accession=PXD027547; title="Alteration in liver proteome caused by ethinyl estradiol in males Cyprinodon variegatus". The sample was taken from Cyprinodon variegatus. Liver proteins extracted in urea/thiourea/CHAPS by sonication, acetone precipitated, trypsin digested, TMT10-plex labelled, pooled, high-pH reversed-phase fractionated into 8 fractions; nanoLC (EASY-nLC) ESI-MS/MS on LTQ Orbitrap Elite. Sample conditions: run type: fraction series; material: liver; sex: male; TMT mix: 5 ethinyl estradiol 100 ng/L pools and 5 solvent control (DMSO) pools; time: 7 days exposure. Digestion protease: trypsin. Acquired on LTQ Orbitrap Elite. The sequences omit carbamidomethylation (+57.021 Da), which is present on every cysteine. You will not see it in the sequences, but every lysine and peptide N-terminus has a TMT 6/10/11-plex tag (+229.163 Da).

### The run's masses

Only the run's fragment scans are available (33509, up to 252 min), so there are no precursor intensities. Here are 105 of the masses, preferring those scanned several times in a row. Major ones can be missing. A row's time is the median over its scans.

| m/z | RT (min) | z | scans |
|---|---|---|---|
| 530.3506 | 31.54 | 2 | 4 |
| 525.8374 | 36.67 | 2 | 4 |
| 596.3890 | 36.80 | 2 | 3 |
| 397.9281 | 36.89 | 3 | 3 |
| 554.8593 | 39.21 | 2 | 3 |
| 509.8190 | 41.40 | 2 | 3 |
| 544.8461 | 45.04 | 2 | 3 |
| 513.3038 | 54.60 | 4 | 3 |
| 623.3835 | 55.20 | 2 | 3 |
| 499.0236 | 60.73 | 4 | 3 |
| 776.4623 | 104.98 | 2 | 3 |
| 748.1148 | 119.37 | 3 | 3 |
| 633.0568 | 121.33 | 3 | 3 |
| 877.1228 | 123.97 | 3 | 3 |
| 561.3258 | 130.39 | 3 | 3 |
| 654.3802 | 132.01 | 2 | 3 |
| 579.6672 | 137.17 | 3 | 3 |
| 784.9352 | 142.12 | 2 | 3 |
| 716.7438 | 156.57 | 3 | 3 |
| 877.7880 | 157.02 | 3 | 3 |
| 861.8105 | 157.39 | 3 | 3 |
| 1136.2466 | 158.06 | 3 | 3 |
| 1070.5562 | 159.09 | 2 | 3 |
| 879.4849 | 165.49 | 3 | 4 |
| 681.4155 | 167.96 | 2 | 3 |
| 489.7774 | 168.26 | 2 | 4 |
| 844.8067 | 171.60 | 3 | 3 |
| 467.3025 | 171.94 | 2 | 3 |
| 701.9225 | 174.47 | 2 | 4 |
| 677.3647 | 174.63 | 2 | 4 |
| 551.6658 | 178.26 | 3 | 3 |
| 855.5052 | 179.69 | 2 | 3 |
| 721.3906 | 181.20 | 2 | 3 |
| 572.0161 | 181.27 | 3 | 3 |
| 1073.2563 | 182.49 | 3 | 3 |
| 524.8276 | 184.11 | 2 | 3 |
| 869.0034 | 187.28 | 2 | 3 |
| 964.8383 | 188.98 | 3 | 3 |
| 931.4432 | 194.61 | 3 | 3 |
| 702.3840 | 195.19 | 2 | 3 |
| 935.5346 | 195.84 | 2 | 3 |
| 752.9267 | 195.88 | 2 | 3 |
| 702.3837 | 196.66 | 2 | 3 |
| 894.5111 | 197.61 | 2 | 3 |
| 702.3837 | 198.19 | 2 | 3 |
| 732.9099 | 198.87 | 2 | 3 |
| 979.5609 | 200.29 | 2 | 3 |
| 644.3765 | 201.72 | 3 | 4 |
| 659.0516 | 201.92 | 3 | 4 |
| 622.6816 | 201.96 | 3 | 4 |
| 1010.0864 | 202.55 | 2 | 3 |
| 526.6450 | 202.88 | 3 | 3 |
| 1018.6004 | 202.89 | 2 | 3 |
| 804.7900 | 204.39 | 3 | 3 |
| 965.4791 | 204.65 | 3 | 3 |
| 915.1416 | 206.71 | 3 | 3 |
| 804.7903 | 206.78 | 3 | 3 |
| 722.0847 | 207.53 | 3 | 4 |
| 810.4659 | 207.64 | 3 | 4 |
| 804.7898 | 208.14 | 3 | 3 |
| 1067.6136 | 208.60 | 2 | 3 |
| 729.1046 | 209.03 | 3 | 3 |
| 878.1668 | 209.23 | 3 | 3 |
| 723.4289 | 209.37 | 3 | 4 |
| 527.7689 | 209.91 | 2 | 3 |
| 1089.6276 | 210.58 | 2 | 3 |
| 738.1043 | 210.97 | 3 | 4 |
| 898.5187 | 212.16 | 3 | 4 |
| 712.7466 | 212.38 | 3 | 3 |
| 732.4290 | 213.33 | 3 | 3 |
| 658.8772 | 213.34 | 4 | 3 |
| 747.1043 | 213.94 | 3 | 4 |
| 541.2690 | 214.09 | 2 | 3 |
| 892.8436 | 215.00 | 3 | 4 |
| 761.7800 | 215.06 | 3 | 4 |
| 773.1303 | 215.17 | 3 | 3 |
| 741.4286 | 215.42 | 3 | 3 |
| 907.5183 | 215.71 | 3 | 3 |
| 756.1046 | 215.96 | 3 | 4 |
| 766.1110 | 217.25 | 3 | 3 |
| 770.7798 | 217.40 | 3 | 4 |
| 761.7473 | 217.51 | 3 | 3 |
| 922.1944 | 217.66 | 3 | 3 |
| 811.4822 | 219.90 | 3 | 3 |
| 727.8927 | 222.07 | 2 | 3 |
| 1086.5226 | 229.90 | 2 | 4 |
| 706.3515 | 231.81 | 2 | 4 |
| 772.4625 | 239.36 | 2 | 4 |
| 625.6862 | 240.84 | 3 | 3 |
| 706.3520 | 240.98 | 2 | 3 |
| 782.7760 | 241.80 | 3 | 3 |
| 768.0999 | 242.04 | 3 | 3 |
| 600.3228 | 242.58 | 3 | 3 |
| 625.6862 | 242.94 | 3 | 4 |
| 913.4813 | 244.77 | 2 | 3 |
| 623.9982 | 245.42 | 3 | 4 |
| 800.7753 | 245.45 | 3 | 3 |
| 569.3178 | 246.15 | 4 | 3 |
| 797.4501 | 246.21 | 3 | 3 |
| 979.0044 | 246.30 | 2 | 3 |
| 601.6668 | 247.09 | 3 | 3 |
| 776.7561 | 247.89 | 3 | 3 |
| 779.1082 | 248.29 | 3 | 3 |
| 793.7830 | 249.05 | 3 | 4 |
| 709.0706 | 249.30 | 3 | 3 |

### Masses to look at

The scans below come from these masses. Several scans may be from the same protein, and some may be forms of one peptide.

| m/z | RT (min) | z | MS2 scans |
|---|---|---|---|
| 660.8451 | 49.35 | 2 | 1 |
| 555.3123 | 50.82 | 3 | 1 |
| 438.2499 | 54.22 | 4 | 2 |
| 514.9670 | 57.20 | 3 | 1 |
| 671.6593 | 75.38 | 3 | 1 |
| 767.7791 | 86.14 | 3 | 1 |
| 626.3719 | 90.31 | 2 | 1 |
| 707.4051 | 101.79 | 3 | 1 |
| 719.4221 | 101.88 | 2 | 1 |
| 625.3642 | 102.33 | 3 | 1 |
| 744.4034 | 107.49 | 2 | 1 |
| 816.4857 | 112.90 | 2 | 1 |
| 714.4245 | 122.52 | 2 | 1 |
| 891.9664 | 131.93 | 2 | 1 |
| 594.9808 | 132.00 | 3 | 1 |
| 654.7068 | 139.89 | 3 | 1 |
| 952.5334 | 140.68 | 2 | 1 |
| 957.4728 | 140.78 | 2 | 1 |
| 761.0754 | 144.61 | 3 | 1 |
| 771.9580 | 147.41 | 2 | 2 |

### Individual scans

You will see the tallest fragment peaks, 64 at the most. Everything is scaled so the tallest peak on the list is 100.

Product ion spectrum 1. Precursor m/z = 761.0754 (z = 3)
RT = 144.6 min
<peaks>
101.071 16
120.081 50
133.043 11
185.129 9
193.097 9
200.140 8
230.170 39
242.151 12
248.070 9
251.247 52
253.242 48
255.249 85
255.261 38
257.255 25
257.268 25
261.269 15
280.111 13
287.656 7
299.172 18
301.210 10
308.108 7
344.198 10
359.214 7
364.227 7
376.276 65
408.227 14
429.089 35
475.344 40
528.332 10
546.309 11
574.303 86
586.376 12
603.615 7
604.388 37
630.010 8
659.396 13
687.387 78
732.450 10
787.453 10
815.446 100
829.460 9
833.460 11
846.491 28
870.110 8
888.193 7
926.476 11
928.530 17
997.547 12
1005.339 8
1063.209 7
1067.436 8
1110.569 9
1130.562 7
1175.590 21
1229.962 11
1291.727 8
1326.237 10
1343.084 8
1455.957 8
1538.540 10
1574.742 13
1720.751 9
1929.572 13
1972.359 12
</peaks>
What each peak is: 101.071 = imm. Q; 120.081 = imm. F; 133.043 = imm. C(cam); 230.170 = tag ion; 242.151 = int. QL; 248.070 = int. SC; 280.111 = int. CF-CO; 308.108 = int. CF; 359.214 = b1; 376.276 = y1; 475.344 = y2; 546.309 = a3; 574.303 = b3; 586.376 = y3-H2O; 604.388 = y3; 659.396 = a4; 687.387 = b4; 732.450 = y4; 787.453 = a5; 815.446 = b5; 829.460 = y5-NH3; 846.491 = y5; 928.530 = b6; 997.547 = b7-H2O; 1175.590 = b8
Best match: ESQLQLSCFINQEVK 90%

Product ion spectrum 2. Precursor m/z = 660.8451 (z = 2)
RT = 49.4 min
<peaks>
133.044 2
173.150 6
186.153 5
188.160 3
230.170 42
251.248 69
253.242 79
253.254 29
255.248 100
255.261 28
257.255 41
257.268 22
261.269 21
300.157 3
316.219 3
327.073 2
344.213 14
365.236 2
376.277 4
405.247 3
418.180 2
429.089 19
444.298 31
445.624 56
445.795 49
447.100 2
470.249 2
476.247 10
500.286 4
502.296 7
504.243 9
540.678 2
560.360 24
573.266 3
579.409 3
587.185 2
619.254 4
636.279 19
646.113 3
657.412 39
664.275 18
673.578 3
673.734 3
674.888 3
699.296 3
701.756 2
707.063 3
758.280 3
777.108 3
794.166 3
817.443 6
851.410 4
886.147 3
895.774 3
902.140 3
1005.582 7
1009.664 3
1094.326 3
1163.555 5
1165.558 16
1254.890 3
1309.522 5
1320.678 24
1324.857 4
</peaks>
What each peak is: 133.044 = imm. C(cam); 230.170 = tag ion; 316.219 = a1; 344.213 = b1; 376.277 = y1; 476.247 = a2; 504.243 = b2; 560.360 = y3; 636.279 = a3; 657.412 = y4; 664.275 = b3; 817.443 = y5; 1320.678 = p
Best match: NCCPPSK 98%

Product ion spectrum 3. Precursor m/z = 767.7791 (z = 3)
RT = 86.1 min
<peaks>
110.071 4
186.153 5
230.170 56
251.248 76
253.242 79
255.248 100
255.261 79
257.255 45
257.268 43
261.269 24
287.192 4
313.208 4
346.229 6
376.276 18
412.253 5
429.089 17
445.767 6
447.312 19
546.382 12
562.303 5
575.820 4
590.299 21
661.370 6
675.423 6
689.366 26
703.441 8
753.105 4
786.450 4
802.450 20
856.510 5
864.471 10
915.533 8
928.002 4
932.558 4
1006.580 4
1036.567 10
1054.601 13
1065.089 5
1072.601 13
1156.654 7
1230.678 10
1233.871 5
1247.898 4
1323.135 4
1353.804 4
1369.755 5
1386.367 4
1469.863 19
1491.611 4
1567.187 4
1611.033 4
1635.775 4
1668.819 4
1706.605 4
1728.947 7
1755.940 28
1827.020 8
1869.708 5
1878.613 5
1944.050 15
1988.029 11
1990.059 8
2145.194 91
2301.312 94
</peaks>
What each peak is: 230.170 = tag ion; 287.192 = b1; 346.229 = a2; 376.276 = y1; 447.312 = y2; 546.382 = y3; 562.303 = a4; 590.299 = b4; 661.370 = a5; 675.423 = y4; 689.366 = b5; 786.450 = y5-NH3; 802.450 = b6; 856.510 = y13++; 915.533 = b7; 928.002 = b15++; 1054.601 = b8-NH3; 1230.678 = y9; 1369.755 = y10-NH3; 1755.940 = b14; 2301.312 = p
Best match: GSSEVLLRPQTTQEVAK 99%

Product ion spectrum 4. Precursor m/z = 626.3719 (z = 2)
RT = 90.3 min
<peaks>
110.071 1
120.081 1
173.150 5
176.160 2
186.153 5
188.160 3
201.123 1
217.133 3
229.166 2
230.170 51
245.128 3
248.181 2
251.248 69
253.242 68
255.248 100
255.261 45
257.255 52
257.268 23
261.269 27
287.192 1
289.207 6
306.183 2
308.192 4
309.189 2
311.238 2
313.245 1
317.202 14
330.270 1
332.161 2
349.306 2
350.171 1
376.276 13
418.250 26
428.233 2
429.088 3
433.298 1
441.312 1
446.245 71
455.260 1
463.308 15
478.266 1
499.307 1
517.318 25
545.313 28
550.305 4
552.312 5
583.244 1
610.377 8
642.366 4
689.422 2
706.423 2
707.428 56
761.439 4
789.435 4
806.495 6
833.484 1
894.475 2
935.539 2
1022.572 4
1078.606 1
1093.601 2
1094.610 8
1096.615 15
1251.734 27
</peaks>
What each peak is: 120.081 = imm. F; 230.170 = tag ion; 289.207 = a1; 317.202 = b1; 332.161 = int. PFS; 376.276 = y1; 418.250 = a2; 428.233 = b2-H2O; 446.245 = b2; 463.308 = y2; 517.318 = a3; 545.313 = b3; 610.377 = y3; 642.366 = b4; 689.422 = y4-H2O; 707.428 = y4; 761.439 = a5; 789.435 = b5; 806.495 = y5; 935.539 = y6; 1251.734 = p
Best match: SEVPFSK 99%

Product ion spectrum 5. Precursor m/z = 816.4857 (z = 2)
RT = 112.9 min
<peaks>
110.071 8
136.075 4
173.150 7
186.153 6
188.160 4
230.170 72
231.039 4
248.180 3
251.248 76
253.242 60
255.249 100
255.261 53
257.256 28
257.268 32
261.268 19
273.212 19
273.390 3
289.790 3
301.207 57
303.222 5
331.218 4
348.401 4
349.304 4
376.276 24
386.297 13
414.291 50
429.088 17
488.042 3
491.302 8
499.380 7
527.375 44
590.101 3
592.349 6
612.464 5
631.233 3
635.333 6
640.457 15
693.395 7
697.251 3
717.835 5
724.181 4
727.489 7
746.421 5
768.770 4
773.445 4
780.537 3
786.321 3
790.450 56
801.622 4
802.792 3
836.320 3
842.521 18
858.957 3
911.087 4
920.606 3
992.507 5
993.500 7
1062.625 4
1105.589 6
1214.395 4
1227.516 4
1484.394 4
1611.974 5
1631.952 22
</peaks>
What each peak is: 230.170 = tag ion; 273.212 = a1; 301.207 = b1; 376.276 = y1; 386.297 = a2; 414.291 = b2; 491.302 = y2; 499.380 = a3; 527.375 = b3; 592.349 = y3; 612.464 = a4; 640.457 = b4; 693.395 = y4; 727.489 = b5; 790.450 = y5; 842.521 = b6; 992.507 = y7; 1105.589 = y8; 1631.952 = p
Best match: AILISDPTTDK 99%

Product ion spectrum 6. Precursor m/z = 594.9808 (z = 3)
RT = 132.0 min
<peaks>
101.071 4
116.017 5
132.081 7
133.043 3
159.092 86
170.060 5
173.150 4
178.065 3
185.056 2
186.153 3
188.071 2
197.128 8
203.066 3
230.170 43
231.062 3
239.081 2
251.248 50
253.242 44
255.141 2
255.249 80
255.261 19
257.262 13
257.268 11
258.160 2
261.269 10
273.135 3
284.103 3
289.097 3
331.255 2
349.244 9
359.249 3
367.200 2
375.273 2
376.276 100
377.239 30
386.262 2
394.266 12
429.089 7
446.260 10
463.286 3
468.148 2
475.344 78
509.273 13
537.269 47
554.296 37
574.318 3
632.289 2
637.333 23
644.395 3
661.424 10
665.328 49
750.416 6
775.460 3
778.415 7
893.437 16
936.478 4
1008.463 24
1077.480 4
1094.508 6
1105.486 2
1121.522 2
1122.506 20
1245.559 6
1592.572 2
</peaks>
What each peak is: 101.071 = imm. Q; 133.043 = imm. C(cam); 159.092 = imm. W; 203.066 = int. DD-CO; 230.170 = tag ion; 231.062 = int. DD; 289.097 = int. CQ; 349.244 = a1; 359.249 = y1-NH3; 376.276 = y1; 377.239 = b1; 475.344 = y2; 509.273 = a2; 537.269 = b2; 637.333 = a3; 644.395 = y3-NH3; 661.424 = y3; 665.328 = b3; 750.416 = a4; 775.460 = y4; 778.415 = b4; 893.437 = b5; 1008.463 = b6; 1094.508 = a7; 1105.486 = b7-NH3; 1122.506 = b7
Best match: FCQLDDNWVK 99%

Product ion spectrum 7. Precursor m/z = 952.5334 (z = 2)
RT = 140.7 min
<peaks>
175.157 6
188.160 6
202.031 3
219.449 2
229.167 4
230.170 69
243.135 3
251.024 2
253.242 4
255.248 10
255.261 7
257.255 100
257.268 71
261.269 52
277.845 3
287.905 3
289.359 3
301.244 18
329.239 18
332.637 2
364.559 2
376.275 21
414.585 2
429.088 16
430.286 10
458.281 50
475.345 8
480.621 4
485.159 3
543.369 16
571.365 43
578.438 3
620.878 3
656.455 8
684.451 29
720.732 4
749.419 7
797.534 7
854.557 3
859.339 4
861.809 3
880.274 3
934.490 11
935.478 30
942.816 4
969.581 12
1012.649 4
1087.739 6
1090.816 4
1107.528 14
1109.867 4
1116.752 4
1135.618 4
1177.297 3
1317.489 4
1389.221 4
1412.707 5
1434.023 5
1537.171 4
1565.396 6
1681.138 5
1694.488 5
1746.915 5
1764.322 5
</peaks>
What each peak is: 230.170 = tag ion; 301.244 = a1; 329.239 = b1; 376.275 = y1; 430.286 = a2; 458.281 = b2; 475.345 = y2; 543.369 = a3; 571.365 = b3; 656.455 = a4; 684.451 = b4; 749.419 = y4; 797.534 = b5; 854.557 = b6; 935.478 = y6; 969.581 = b7; 1107.528 = y8
Best match: VELLLGN[Deamidated]GECNVK 90%

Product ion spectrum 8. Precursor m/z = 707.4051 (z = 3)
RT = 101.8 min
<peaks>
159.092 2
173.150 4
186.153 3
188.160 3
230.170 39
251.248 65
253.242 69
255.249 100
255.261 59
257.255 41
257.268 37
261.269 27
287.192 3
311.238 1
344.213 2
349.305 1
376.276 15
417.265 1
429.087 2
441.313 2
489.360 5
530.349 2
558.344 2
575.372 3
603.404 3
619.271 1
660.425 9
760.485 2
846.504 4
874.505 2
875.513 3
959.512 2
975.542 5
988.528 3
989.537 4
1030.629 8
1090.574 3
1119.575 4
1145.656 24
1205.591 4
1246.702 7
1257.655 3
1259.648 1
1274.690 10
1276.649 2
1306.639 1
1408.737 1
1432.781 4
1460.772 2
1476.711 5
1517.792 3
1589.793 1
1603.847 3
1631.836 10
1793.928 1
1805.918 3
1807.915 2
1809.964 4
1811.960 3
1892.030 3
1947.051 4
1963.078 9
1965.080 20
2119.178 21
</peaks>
What each peak is: 159.092 = imm. W; 230.170 = tag ion; 287.192 = b1; 344.213 = b2; 376.276 = y1; 417.265 = a3; 489.360 = y2; 530.349 = a4; 558.344 = b4; 603.404 = y3; 660.425 = y4; 846.504 = y5; 975.542 = y6; 1030.629 = b6; 1090.574 = y7; 1145.656 = b7; 1205.591 = y8; 1246.702 = a8; 1274.690 = b8; 1432.781 = a9; 1460.772 = b9; 1517.792 = b10; 1603.847 = a11; 1631.836 = b11
Best match: GGTLKDDEWGNIK 99%

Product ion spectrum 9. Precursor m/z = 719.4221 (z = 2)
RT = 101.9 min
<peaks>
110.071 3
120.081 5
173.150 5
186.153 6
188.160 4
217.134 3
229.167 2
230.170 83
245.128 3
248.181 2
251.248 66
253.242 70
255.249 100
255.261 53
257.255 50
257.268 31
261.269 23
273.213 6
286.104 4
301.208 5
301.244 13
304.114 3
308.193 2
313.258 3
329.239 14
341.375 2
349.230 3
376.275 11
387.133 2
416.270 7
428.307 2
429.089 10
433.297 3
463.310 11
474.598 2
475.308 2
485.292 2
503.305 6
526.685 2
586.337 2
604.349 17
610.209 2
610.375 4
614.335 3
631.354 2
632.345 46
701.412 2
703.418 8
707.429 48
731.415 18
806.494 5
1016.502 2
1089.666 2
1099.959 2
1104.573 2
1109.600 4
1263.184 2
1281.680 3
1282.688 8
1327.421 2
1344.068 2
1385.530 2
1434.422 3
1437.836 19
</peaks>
Compared with scan 4, the neutral mass is about 186.10 Da heavier. The peaks in common include that scan's y1, y2, y3, y4 and y5. Moved by the same mass: scan 4's b1 to 503.305 (b3 here), b2 to 632.345 (b4 here), b3 to 731.415 (b5 here).
What each peak is: 120.081 = imm. F; 230.170 = tag ion; 286.104 = int. SSE-H2O; 301.244 = a1; 304.114 = int. SSE; 329.239 = b1; 376.275 = y1; 416.270 = b2; 463.310 = y2; 475.308 = a3; 485.292 = b3-H2O; 503.305 = b3; 604.349 = a4; 610.375 = y3; 614.335 = b4-H2O; 632.345 = b4; 703.418 = a5; 707.429 = y4; 731.415 = b5; 806.494 = y5; 1109.600 = y8; 1437.836 = p
Best match: VSSEVPFSK 99%

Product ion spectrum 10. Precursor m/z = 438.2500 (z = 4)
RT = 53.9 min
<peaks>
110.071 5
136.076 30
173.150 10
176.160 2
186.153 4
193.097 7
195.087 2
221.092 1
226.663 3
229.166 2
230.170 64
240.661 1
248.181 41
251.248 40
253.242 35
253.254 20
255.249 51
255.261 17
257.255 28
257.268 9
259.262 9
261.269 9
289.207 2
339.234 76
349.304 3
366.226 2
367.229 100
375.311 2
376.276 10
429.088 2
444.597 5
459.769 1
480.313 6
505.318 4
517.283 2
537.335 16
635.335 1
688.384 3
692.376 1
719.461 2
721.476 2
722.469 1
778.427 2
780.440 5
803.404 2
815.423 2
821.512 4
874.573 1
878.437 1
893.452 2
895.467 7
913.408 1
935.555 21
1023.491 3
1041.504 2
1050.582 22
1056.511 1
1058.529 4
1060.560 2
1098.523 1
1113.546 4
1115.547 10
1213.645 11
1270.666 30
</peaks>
What each peak is: none
Best match: no reliable match

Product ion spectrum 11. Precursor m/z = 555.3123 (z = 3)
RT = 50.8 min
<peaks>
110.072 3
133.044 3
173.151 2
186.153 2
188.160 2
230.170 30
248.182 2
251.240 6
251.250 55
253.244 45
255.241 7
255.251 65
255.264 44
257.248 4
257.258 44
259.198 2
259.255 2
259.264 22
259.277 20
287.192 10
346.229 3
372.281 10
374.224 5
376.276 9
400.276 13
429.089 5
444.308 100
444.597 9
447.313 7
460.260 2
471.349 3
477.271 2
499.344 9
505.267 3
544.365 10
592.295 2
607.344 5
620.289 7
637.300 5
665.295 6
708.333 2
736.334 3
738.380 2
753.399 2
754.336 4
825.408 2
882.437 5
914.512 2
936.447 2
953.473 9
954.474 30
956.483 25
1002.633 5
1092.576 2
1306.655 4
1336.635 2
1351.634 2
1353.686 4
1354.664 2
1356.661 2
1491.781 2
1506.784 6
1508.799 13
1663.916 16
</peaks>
What each peak is: 133.044 = imm. C(cam); 230.170 = tag ion; 376.276 = y1; 447.313 = y2; 460.260 = b2; 544.365 = y3; 592.295 = a3; 620.289 = b3; 1663.916 = p
Best match: ETCIGSSRPAK 90%

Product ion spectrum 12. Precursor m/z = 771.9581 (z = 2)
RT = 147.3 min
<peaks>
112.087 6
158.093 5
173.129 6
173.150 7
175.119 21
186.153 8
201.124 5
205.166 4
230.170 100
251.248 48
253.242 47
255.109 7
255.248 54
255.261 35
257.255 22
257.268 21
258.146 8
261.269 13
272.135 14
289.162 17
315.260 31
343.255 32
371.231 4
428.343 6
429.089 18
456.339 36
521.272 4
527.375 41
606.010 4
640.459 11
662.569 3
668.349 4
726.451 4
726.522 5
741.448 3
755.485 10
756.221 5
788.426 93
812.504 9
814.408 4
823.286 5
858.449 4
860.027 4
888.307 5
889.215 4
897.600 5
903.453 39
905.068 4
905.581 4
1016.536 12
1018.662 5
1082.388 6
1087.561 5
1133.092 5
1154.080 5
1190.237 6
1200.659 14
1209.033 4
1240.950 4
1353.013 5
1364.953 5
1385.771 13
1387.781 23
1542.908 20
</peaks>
What each peak is: 112.087 = imm. R-NH3; 158.093 = y1-NH3; 173.129 = int. LS-CO; 175.119 = y1; 201.124 = int. LS; 230.170 = tag ion; 258.146 = int. GLS; 272.135 = y2-NH3; 289.162 = y2; 315.260 = a1; 343.255 = b1; 371.231 = int. GLSL; 428.343 = a2; 456.339 = b2; 527.375 = b3; 640.459 = b4; 755.485 = b5; 788.426 = y7; 812.504 = b6; 903.453 = y8; 1016.536 = y9; 1200.659 = y11; 1542.908 = p
Best match: ILAIN[Deamidated]GLSLENR 99%

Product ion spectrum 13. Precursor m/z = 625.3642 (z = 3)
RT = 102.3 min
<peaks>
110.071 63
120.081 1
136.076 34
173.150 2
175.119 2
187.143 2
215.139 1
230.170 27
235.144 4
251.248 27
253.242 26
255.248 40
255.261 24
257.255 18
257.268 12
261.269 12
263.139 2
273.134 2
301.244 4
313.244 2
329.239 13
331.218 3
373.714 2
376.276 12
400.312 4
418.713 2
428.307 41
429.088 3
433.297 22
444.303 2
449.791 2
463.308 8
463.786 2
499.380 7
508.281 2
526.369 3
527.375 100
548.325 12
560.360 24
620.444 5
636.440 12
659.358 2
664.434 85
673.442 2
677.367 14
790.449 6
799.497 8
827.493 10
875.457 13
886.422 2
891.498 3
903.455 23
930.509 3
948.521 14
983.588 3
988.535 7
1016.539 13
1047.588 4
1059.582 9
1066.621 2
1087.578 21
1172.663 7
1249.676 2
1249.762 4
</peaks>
What each peak is: 110.071 = imm. H; 136.076 = imm. Y; 187.143 = int. TL-CO; 215.139 = int. TL; 230.170 = tag ion; 235.144 = int. YV-CO; 263.139 = int. YV; 301.244 = a1; 329.239 = b1; 376.276 = y1; 400.312 = a2; 428.307 = b2; 433.297 = y2; 463.786 = b6++; 499.380 = a3; 527.375 = b3; 548.325 = y3; 636.440 = a4; 659.358 = y4-H2O; 664.434 = b4; 677.367 = y4; 790.449 = y5; 799.497 = a5; 827.493 = b5; 891.498 = y6; 930.509 = y7-H2O; 948.521 = y7; 983.588 = b7; 1047.588 = y8; 1066.621 = b8-H2O
Best match: VVVHYVGTLEDGK 99%

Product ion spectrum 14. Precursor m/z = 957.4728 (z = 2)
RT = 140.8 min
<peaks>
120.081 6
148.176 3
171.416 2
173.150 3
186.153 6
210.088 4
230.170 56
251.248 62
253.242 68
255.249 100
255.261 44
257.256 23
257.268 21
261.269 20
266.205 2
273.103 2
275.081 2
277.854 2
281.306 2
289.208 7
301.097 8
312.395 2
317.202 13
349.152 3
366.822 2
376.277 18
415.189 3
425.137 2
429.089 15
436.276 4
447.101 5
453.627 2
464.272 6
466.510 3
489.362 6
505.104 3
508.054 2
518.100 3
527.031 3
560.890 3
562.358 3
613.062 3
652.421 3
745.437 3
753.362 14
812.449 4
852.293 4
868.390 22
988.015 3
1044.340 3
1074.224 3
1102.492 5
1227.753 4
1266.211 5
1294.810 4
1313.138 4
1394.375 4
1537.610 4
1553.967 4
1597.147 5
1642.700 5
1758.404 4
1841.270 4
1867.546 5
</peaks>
What each peak is: 120.081 = imm. F; 230.170 = tag ion; 289.208 = a1; 317.202 = b1; 376.277 = y1; 436.276 = a2; 464.272 = b2; 489.362 = y2; 652.421 = y3; 753.362 = b5; 812.449 = y4; 868.390 = b6; 1102.492 = b8
Best match: SFSSDDFSCYLK 99%

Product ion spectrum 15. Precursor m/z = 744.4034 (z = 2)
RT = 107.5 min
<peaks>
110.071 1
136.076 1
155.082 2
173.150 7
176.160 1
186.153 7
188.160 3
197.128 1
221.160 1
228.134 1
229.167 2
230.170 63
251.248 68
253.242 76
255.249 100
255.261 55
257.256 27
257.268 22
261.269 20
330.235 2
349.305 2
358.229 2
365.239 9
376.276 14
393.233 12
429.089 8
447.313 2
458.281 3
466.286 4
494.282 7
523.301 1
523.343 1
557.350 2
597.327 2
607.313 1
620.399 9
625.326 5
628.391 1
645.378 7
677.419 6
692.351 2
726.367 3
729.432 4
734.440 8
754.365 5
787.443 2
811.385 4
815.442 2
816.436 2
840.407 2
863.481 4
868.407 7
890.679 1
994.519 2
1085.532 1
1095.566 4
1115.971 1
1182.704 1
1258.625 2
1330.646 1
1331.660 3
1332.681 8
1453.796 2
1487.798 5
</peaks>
What each peak is: 136.076 = imm. Y; 230.170 = tag ion; 365.239 = a1; 376.276 = y1; 393.233 = b1; 466.286 = a2; 494.282 = b2; 523.343 = y2; 597.327 = a3; 607.313 = b3-H2O; 620.399 = y3; 625.326 = b3; 677.419 = y4; 726.367 = a4; 734.440 = y5; 754.365 = b4; 811.385 = b5; 840.407 = a6; 863.481 = y6; 868.407 = b6; 994.519 = y7; 1095.566 = y8; 1487.798 = p
Best match: YTMEGGPFK 99%

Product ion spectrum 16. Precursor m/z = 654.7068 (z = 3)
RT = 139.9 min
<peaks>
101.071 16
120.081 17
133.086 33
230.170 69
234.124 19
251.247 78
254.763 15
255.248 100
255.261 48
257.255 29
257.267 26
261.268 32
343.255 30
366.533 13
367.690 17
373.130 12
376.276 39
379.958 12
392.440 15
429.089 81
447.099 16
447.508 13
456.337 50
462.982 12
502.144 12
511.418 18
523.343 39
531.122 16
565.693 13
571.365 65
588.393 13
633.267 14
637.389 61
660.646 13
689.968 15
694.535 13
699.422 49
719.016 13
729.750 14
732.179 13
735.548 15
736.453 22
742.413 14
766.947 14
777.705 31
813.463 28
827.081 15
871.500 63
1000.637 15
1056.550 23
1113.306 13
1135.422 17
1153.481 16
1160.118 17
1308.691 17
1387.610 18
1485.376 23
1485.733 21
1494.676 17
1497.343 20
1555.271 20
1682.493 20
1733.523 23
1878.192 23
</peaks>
What each peak is: 101.071 = imm. Q; 120.081 = imm. F; 230.170 = tag ion; 343.255 = b1; 376.276 = y1; 456.337 = b2; 523.343 = y2; 571.365 = b3; 637.389 = y3; 699.422 = b4; 736.453 = y4; 813.463 = b5; 1056.550 = b7; 1308.691 = b10-NH3
Best match: LLDQNQDGLVNFK 99%

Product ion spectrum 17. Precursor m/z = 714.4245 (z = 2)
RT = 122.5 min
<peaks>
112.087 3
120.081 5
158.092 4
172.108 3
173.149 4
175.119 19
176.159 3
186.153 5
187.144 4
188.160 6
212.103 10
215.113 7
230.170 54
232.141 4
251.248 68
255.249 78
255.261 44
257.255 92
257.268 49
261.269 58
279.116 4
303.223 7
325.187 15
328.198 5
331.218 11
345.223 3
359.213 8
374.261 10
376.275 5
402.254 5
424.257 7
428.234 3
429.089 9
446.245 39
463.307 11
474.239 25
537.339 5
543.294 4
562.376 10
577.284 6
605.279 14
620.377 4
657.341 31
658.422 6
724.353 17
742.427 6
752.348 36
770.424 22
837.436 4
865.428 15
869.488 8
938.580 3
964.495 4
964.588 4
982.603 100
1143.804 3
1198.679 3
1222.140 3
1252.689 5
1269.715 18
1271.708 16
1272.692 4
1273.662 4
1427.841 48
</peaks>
What each peak is: 112.087 = imm. R-NH3; 158.092 = y1-NH3; 175.119 = y1; 215.113 = y2-NH3; 230.170 = tag ion; 232.141 = y2; 303.223 = a1; 325.187 = int. PNI; 328.198 = y3-NH3; 331.218 = b1; 345.223 = y3; 424.257 = int. PNIV; 428.234 = b2-H2O; 446.245 = b2; 537.339 = int. PNIVL; 543.294 = b3; 657.341 = b4; 658.422 = y6; 742.427 = a5; 770.424 = b5; 869.488 = b6; 964.588 = y9-H2O; 982.603 = y9; 1427.841 = p
Best match: TDPNIVLTLGR 99%

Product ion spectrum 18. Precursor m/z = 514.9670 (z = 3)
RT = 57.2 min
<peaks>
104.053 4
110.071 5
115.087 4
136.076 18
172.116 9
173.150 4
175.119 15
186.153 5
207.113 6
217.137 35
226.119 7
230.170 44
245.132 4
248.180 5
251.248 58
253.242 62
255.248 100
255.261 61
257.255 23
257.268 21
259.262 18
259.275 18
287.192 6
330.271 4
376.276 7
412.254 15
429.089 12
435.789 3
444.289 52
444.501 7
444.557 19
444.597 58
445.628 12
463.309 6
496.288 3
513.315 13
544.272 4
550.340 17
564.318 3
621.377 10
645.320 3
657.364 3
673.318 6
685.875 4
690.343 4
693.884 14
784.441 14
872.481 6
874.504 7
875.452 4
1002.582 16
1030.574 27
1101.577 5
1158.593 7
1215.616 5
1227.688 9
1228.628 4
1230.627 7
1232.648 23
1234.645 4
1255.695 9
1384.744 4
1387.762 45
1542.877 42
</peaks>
What each peak is: 175.119 = y1; 230.170 = tag ion; 287.192 = b1; 435.789 = y5++; 496.288 = y4-NH3; 513.315 = y4; 544.272 = b3; 564.318 = b6++; 645.320 = a4; 673.318 = b4; 1002.582 = a5; 1030.574 = b5; 1227.688 = a7; 1255.695 = b7; 1542.877 = p
Best match: GPCEKPQIR 90%

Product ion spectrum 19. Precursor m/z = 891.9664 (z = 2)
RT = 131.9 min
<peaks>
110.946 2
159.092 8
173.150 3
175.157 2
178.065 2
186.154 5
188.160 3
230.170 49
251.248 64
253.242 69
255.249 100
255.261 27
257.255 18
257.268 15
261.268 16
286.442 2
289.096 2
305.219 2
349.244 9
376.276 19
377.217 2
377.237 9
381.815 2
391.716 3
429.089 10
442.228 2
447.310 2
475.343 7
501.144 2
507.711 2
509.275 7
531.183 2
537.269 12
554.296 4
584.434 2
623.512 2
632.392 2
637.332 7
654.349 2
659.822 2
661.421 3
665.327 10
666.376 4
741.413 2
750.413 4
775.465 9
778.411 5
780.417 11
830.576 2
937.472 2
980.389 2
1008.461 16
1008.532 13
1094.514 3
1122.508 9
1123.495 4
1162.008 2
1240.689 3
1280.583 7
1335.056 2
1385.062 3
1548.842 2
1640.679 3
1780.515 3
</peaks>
Same neutral mass as scan 6, at another charge and at about the same time. Shared peaks include that scan's b3, b4, b6, b7, y1, y2, y3 and y4.
What each peak is: 159.092 = imm. W; 230.170 = tag ion; 349.244 = a1; 376.276 = y1; 377.237 = b1; 475.343 = y2; 509.275 = a2; 531.183 = int. DDNW; 537.269 = b2; 637.332 = a3; 661.421 = y3; 665.327 = b3; 750.413 = a4; 775.465 = y4; 778.411 = b4; 1008.461 = b6; 1094.514 = a7; 1122.508 = b7
Best match: FCQLDDNWVK 99%
Apparently also in the isolation window: LGEHNIDVLEGNEQFINAAK, 3+, precursor 890.48. Ions: 447.310 = y2; 632.392 = y4; 666.376 = b4; 780.417 = b5; 1008.532 = b7

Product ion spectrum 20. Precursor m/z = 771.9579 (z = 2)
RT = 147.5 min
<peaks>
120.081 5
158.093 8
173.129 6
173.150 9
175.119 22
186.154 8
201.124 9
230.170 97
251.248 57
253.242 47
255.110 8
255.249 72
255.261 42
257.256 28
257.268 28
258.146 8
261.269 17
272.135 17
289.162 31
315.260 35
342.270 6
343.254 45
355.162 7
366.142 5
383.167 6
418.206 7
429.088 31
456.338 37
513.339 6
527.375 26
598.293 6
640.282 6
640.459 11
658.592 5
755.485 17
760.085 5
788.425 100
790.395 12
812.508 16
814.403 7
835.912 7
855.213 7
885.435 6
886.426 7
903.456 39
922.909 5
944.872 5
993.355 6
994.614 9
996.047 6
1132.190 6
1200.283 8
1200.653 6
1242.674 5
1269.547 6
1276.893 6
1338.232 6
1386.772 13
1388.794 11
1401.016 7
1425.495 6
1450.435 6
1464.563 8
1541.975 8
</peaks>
The same precursor as scan 12 and at about the same time. Shared peaks include that scan's b4, b5, b6, y1, y2, y7, y8 and y11.
What each peak is: 158.093 = y1-NH3; 175.119 = y1; 230.170 = tag ion; 258.146 = int. GLS; 272.135 = y2-NH3; 289.162 = y2; 315.260 = a1; 343.254 = b1; 418.206 = y3; 456.338 = b2; 527.375 = b3; 640.459 = b4; 755.485 = b5; 788.425 = y7; 812.508 = b6; 885.435 = y8-H2O; 886.426 = y8-NH3; 903.456 = y8; 994.614 = b8-H2O; 1200.653 = y11
Best match: ILAIN[Deamidated]GLSLENR 99%

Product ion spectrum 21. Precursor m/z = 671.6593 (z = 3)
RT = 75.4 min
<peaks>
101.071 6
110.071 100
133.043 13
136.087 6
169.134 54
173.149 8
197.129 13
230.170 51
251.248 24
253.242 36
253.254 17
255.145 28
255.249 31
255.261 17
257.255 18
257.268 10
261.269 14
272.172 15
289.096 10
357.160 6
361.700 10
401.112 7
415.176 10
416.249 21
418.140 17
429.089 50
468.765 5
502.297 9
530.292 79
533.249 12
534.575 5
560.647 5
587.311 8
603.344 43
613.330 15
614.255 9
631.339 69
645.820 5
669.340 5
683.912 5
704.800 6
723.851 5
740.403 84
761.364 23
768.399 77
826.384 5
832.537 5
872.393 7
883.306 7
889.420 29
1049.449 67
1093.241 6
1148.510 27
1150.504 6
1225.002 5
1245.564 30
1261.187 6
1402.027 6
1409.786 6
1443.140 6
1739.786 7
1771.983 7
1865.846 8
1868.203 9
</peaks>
What each peak is: 101.071 = imm. Q; 110.071 = imm. H; 133.043 = imm. C(cam); 169.134 = int. PV-CO; 197.129 = int. PV; 230.170 = tag ion; 255.145 = y2-NH3; 272.172 = y2; 289.096 = int. CQ; 357.160 = int. PVC; 415.176 = y3-NH3; 416.249 = b1; 418.140 = int. CQE; 502.297 = a2; 530.292 = b2; 533.249 = y4; 603.344 = a3; 613.330 = b3-H2O; 614.255 = int. PVCQE; 631.339 = b3; 740.403 = a4; 761.364 = y6; 768.399 = b4; 872.393 = y7-NH3; 889.420 = y7; 1049.449 = y8; 1148.510 = y9; 1245.564 = y10
Best match: WNTHPVCQEVTCPR 99%

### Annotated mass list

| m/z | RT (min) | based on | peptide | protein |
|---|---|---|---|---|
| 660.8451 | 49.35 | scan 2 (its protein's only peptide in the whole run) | NCCPPSK | Ceramide synthase 5 (A0A3Q2D2E6) (rests on one peptide) |
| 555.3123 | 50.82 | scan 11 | ETCIGSSRPAK | Coatomer subunit beta' (A0A3Q2EGM5) |
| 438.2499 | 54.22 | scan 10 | unassigned | - |
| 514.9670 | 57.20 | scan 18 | GPCEKPQIR | Complement factor H-related protein 5-like (A0A3Q2EAN1) |
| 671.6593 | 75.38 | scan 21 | WNTHPVCQEVTCPR | Complement factor H-related protein 5-like (A0A3Q2EAN1) |
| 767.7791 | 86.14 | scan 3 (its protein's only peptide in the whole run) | GSSEVLLRPQTTQEVAK | D-2-hydroxyglutarate dehydrogenase, mitochondrial (A0A3Q2E9Y3) (rests on one peptide) |
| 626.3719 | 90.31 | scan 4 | SEVPFSK | Large ribosomal subunit protein eL22 (A0A3Q2EI00) |
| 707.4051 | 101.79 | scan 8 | GGTLKDDEWGNIK | Ubiquitin carboxyl-terminal hydrolase (A0A3Q2G4A6) |
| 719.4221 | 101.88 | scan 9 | VSSEVPFSK | Large ribosomal subunit protein eL22 (A0A3Q2EI00) |
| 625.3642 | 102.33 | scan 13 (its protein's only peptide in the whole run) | VVVHYVGTLEDGK | peptidylprolyl isomerase (A0A3Q2EDC6) (rests on one peptide) |
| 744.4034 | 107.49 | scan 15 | YTMEGGPFK | Complement factor H-related protein 5-like (A0A3Q2EAN1) |
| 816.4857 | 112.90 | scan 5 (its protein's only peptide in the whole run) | AILISDPTTDK | Insulin-degrading enzyme (A0A3Q2FJJ0) (rests on one peptide) |
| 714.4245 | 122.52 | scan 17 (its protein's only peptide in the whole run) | TDPNIVLTLGR | Zona pellucida sperm-binding protein 4 (A0A3Q2CVQ4) (rests on one peptide) |
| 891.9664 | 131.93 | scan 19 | FCQLDDNWVK | Apple domain-containing protein (A0A3Q2D220) |
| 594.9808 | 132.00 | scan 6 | FCQLDDNWVK | Apple domain-containing protein (A0A3Q2D220) |
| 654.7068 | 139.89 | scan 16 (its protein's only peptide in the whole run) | LLDQNQDGLVNFK | TBC1 domain family member 9B (A0A3Q2DR03) (rests on one peptide) |
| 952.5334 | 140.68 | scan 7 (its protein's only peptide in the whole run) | VELLLGN[Deamidated]GECNVK | Zona pellucida sperm-binding protein 4 (A0A3Q2CVQ4) (rests on one peptide) |
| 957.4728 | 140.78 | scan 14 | SFSSDDFSCYLK | Apple domain-containing protein (A0A3Q2D220) |
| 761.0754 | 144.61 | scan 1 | ESQLQLSCFINQEVK | Ubiquitin carboxyl-terminal hydrolase (A0A3Q2G4A6) |
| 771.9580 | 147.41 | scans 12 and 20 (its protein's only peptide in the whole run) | ILAIN[Deamidated]GLSLENR | Synaptojanin-2-binding protein (A0A3Q2GMA3) (rests on one peptide) |

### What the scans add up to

- Scans 1 and 8: 2 peptides of Ubiquitin carboxyl-terminal hydrolase (A0A3Q2G4A6). These scans cover residues 59-71 and 278-292 of its 500 residues.
- Scans 4 and 9: 2 peptides of Large ribosomal subunit protein eL22 (A0A3Q2EI00). These scans cover residues 74-82 of its 130 residues.
- Scans 6, 14 and 19: 2 peptides of Apple domain-containing protein (A0A3Q2D220). These scans cover residues 233-244 and 266-275 of its 362 residues.
- Scans 7 and 17: 2 peptides of Zona pellucida sperm-binding protein 4 (A0A3Q2CVQ4). These scans cover residues 308-320 and 358-368 of its 505 residues.
- Scans 15, 18 and 21: 3 peptides of Complement factor H-related protein 5-like (A0A3Q2EAN1). These scans cover residues 293-306, 372-380 and 749-757 of its 834 residues.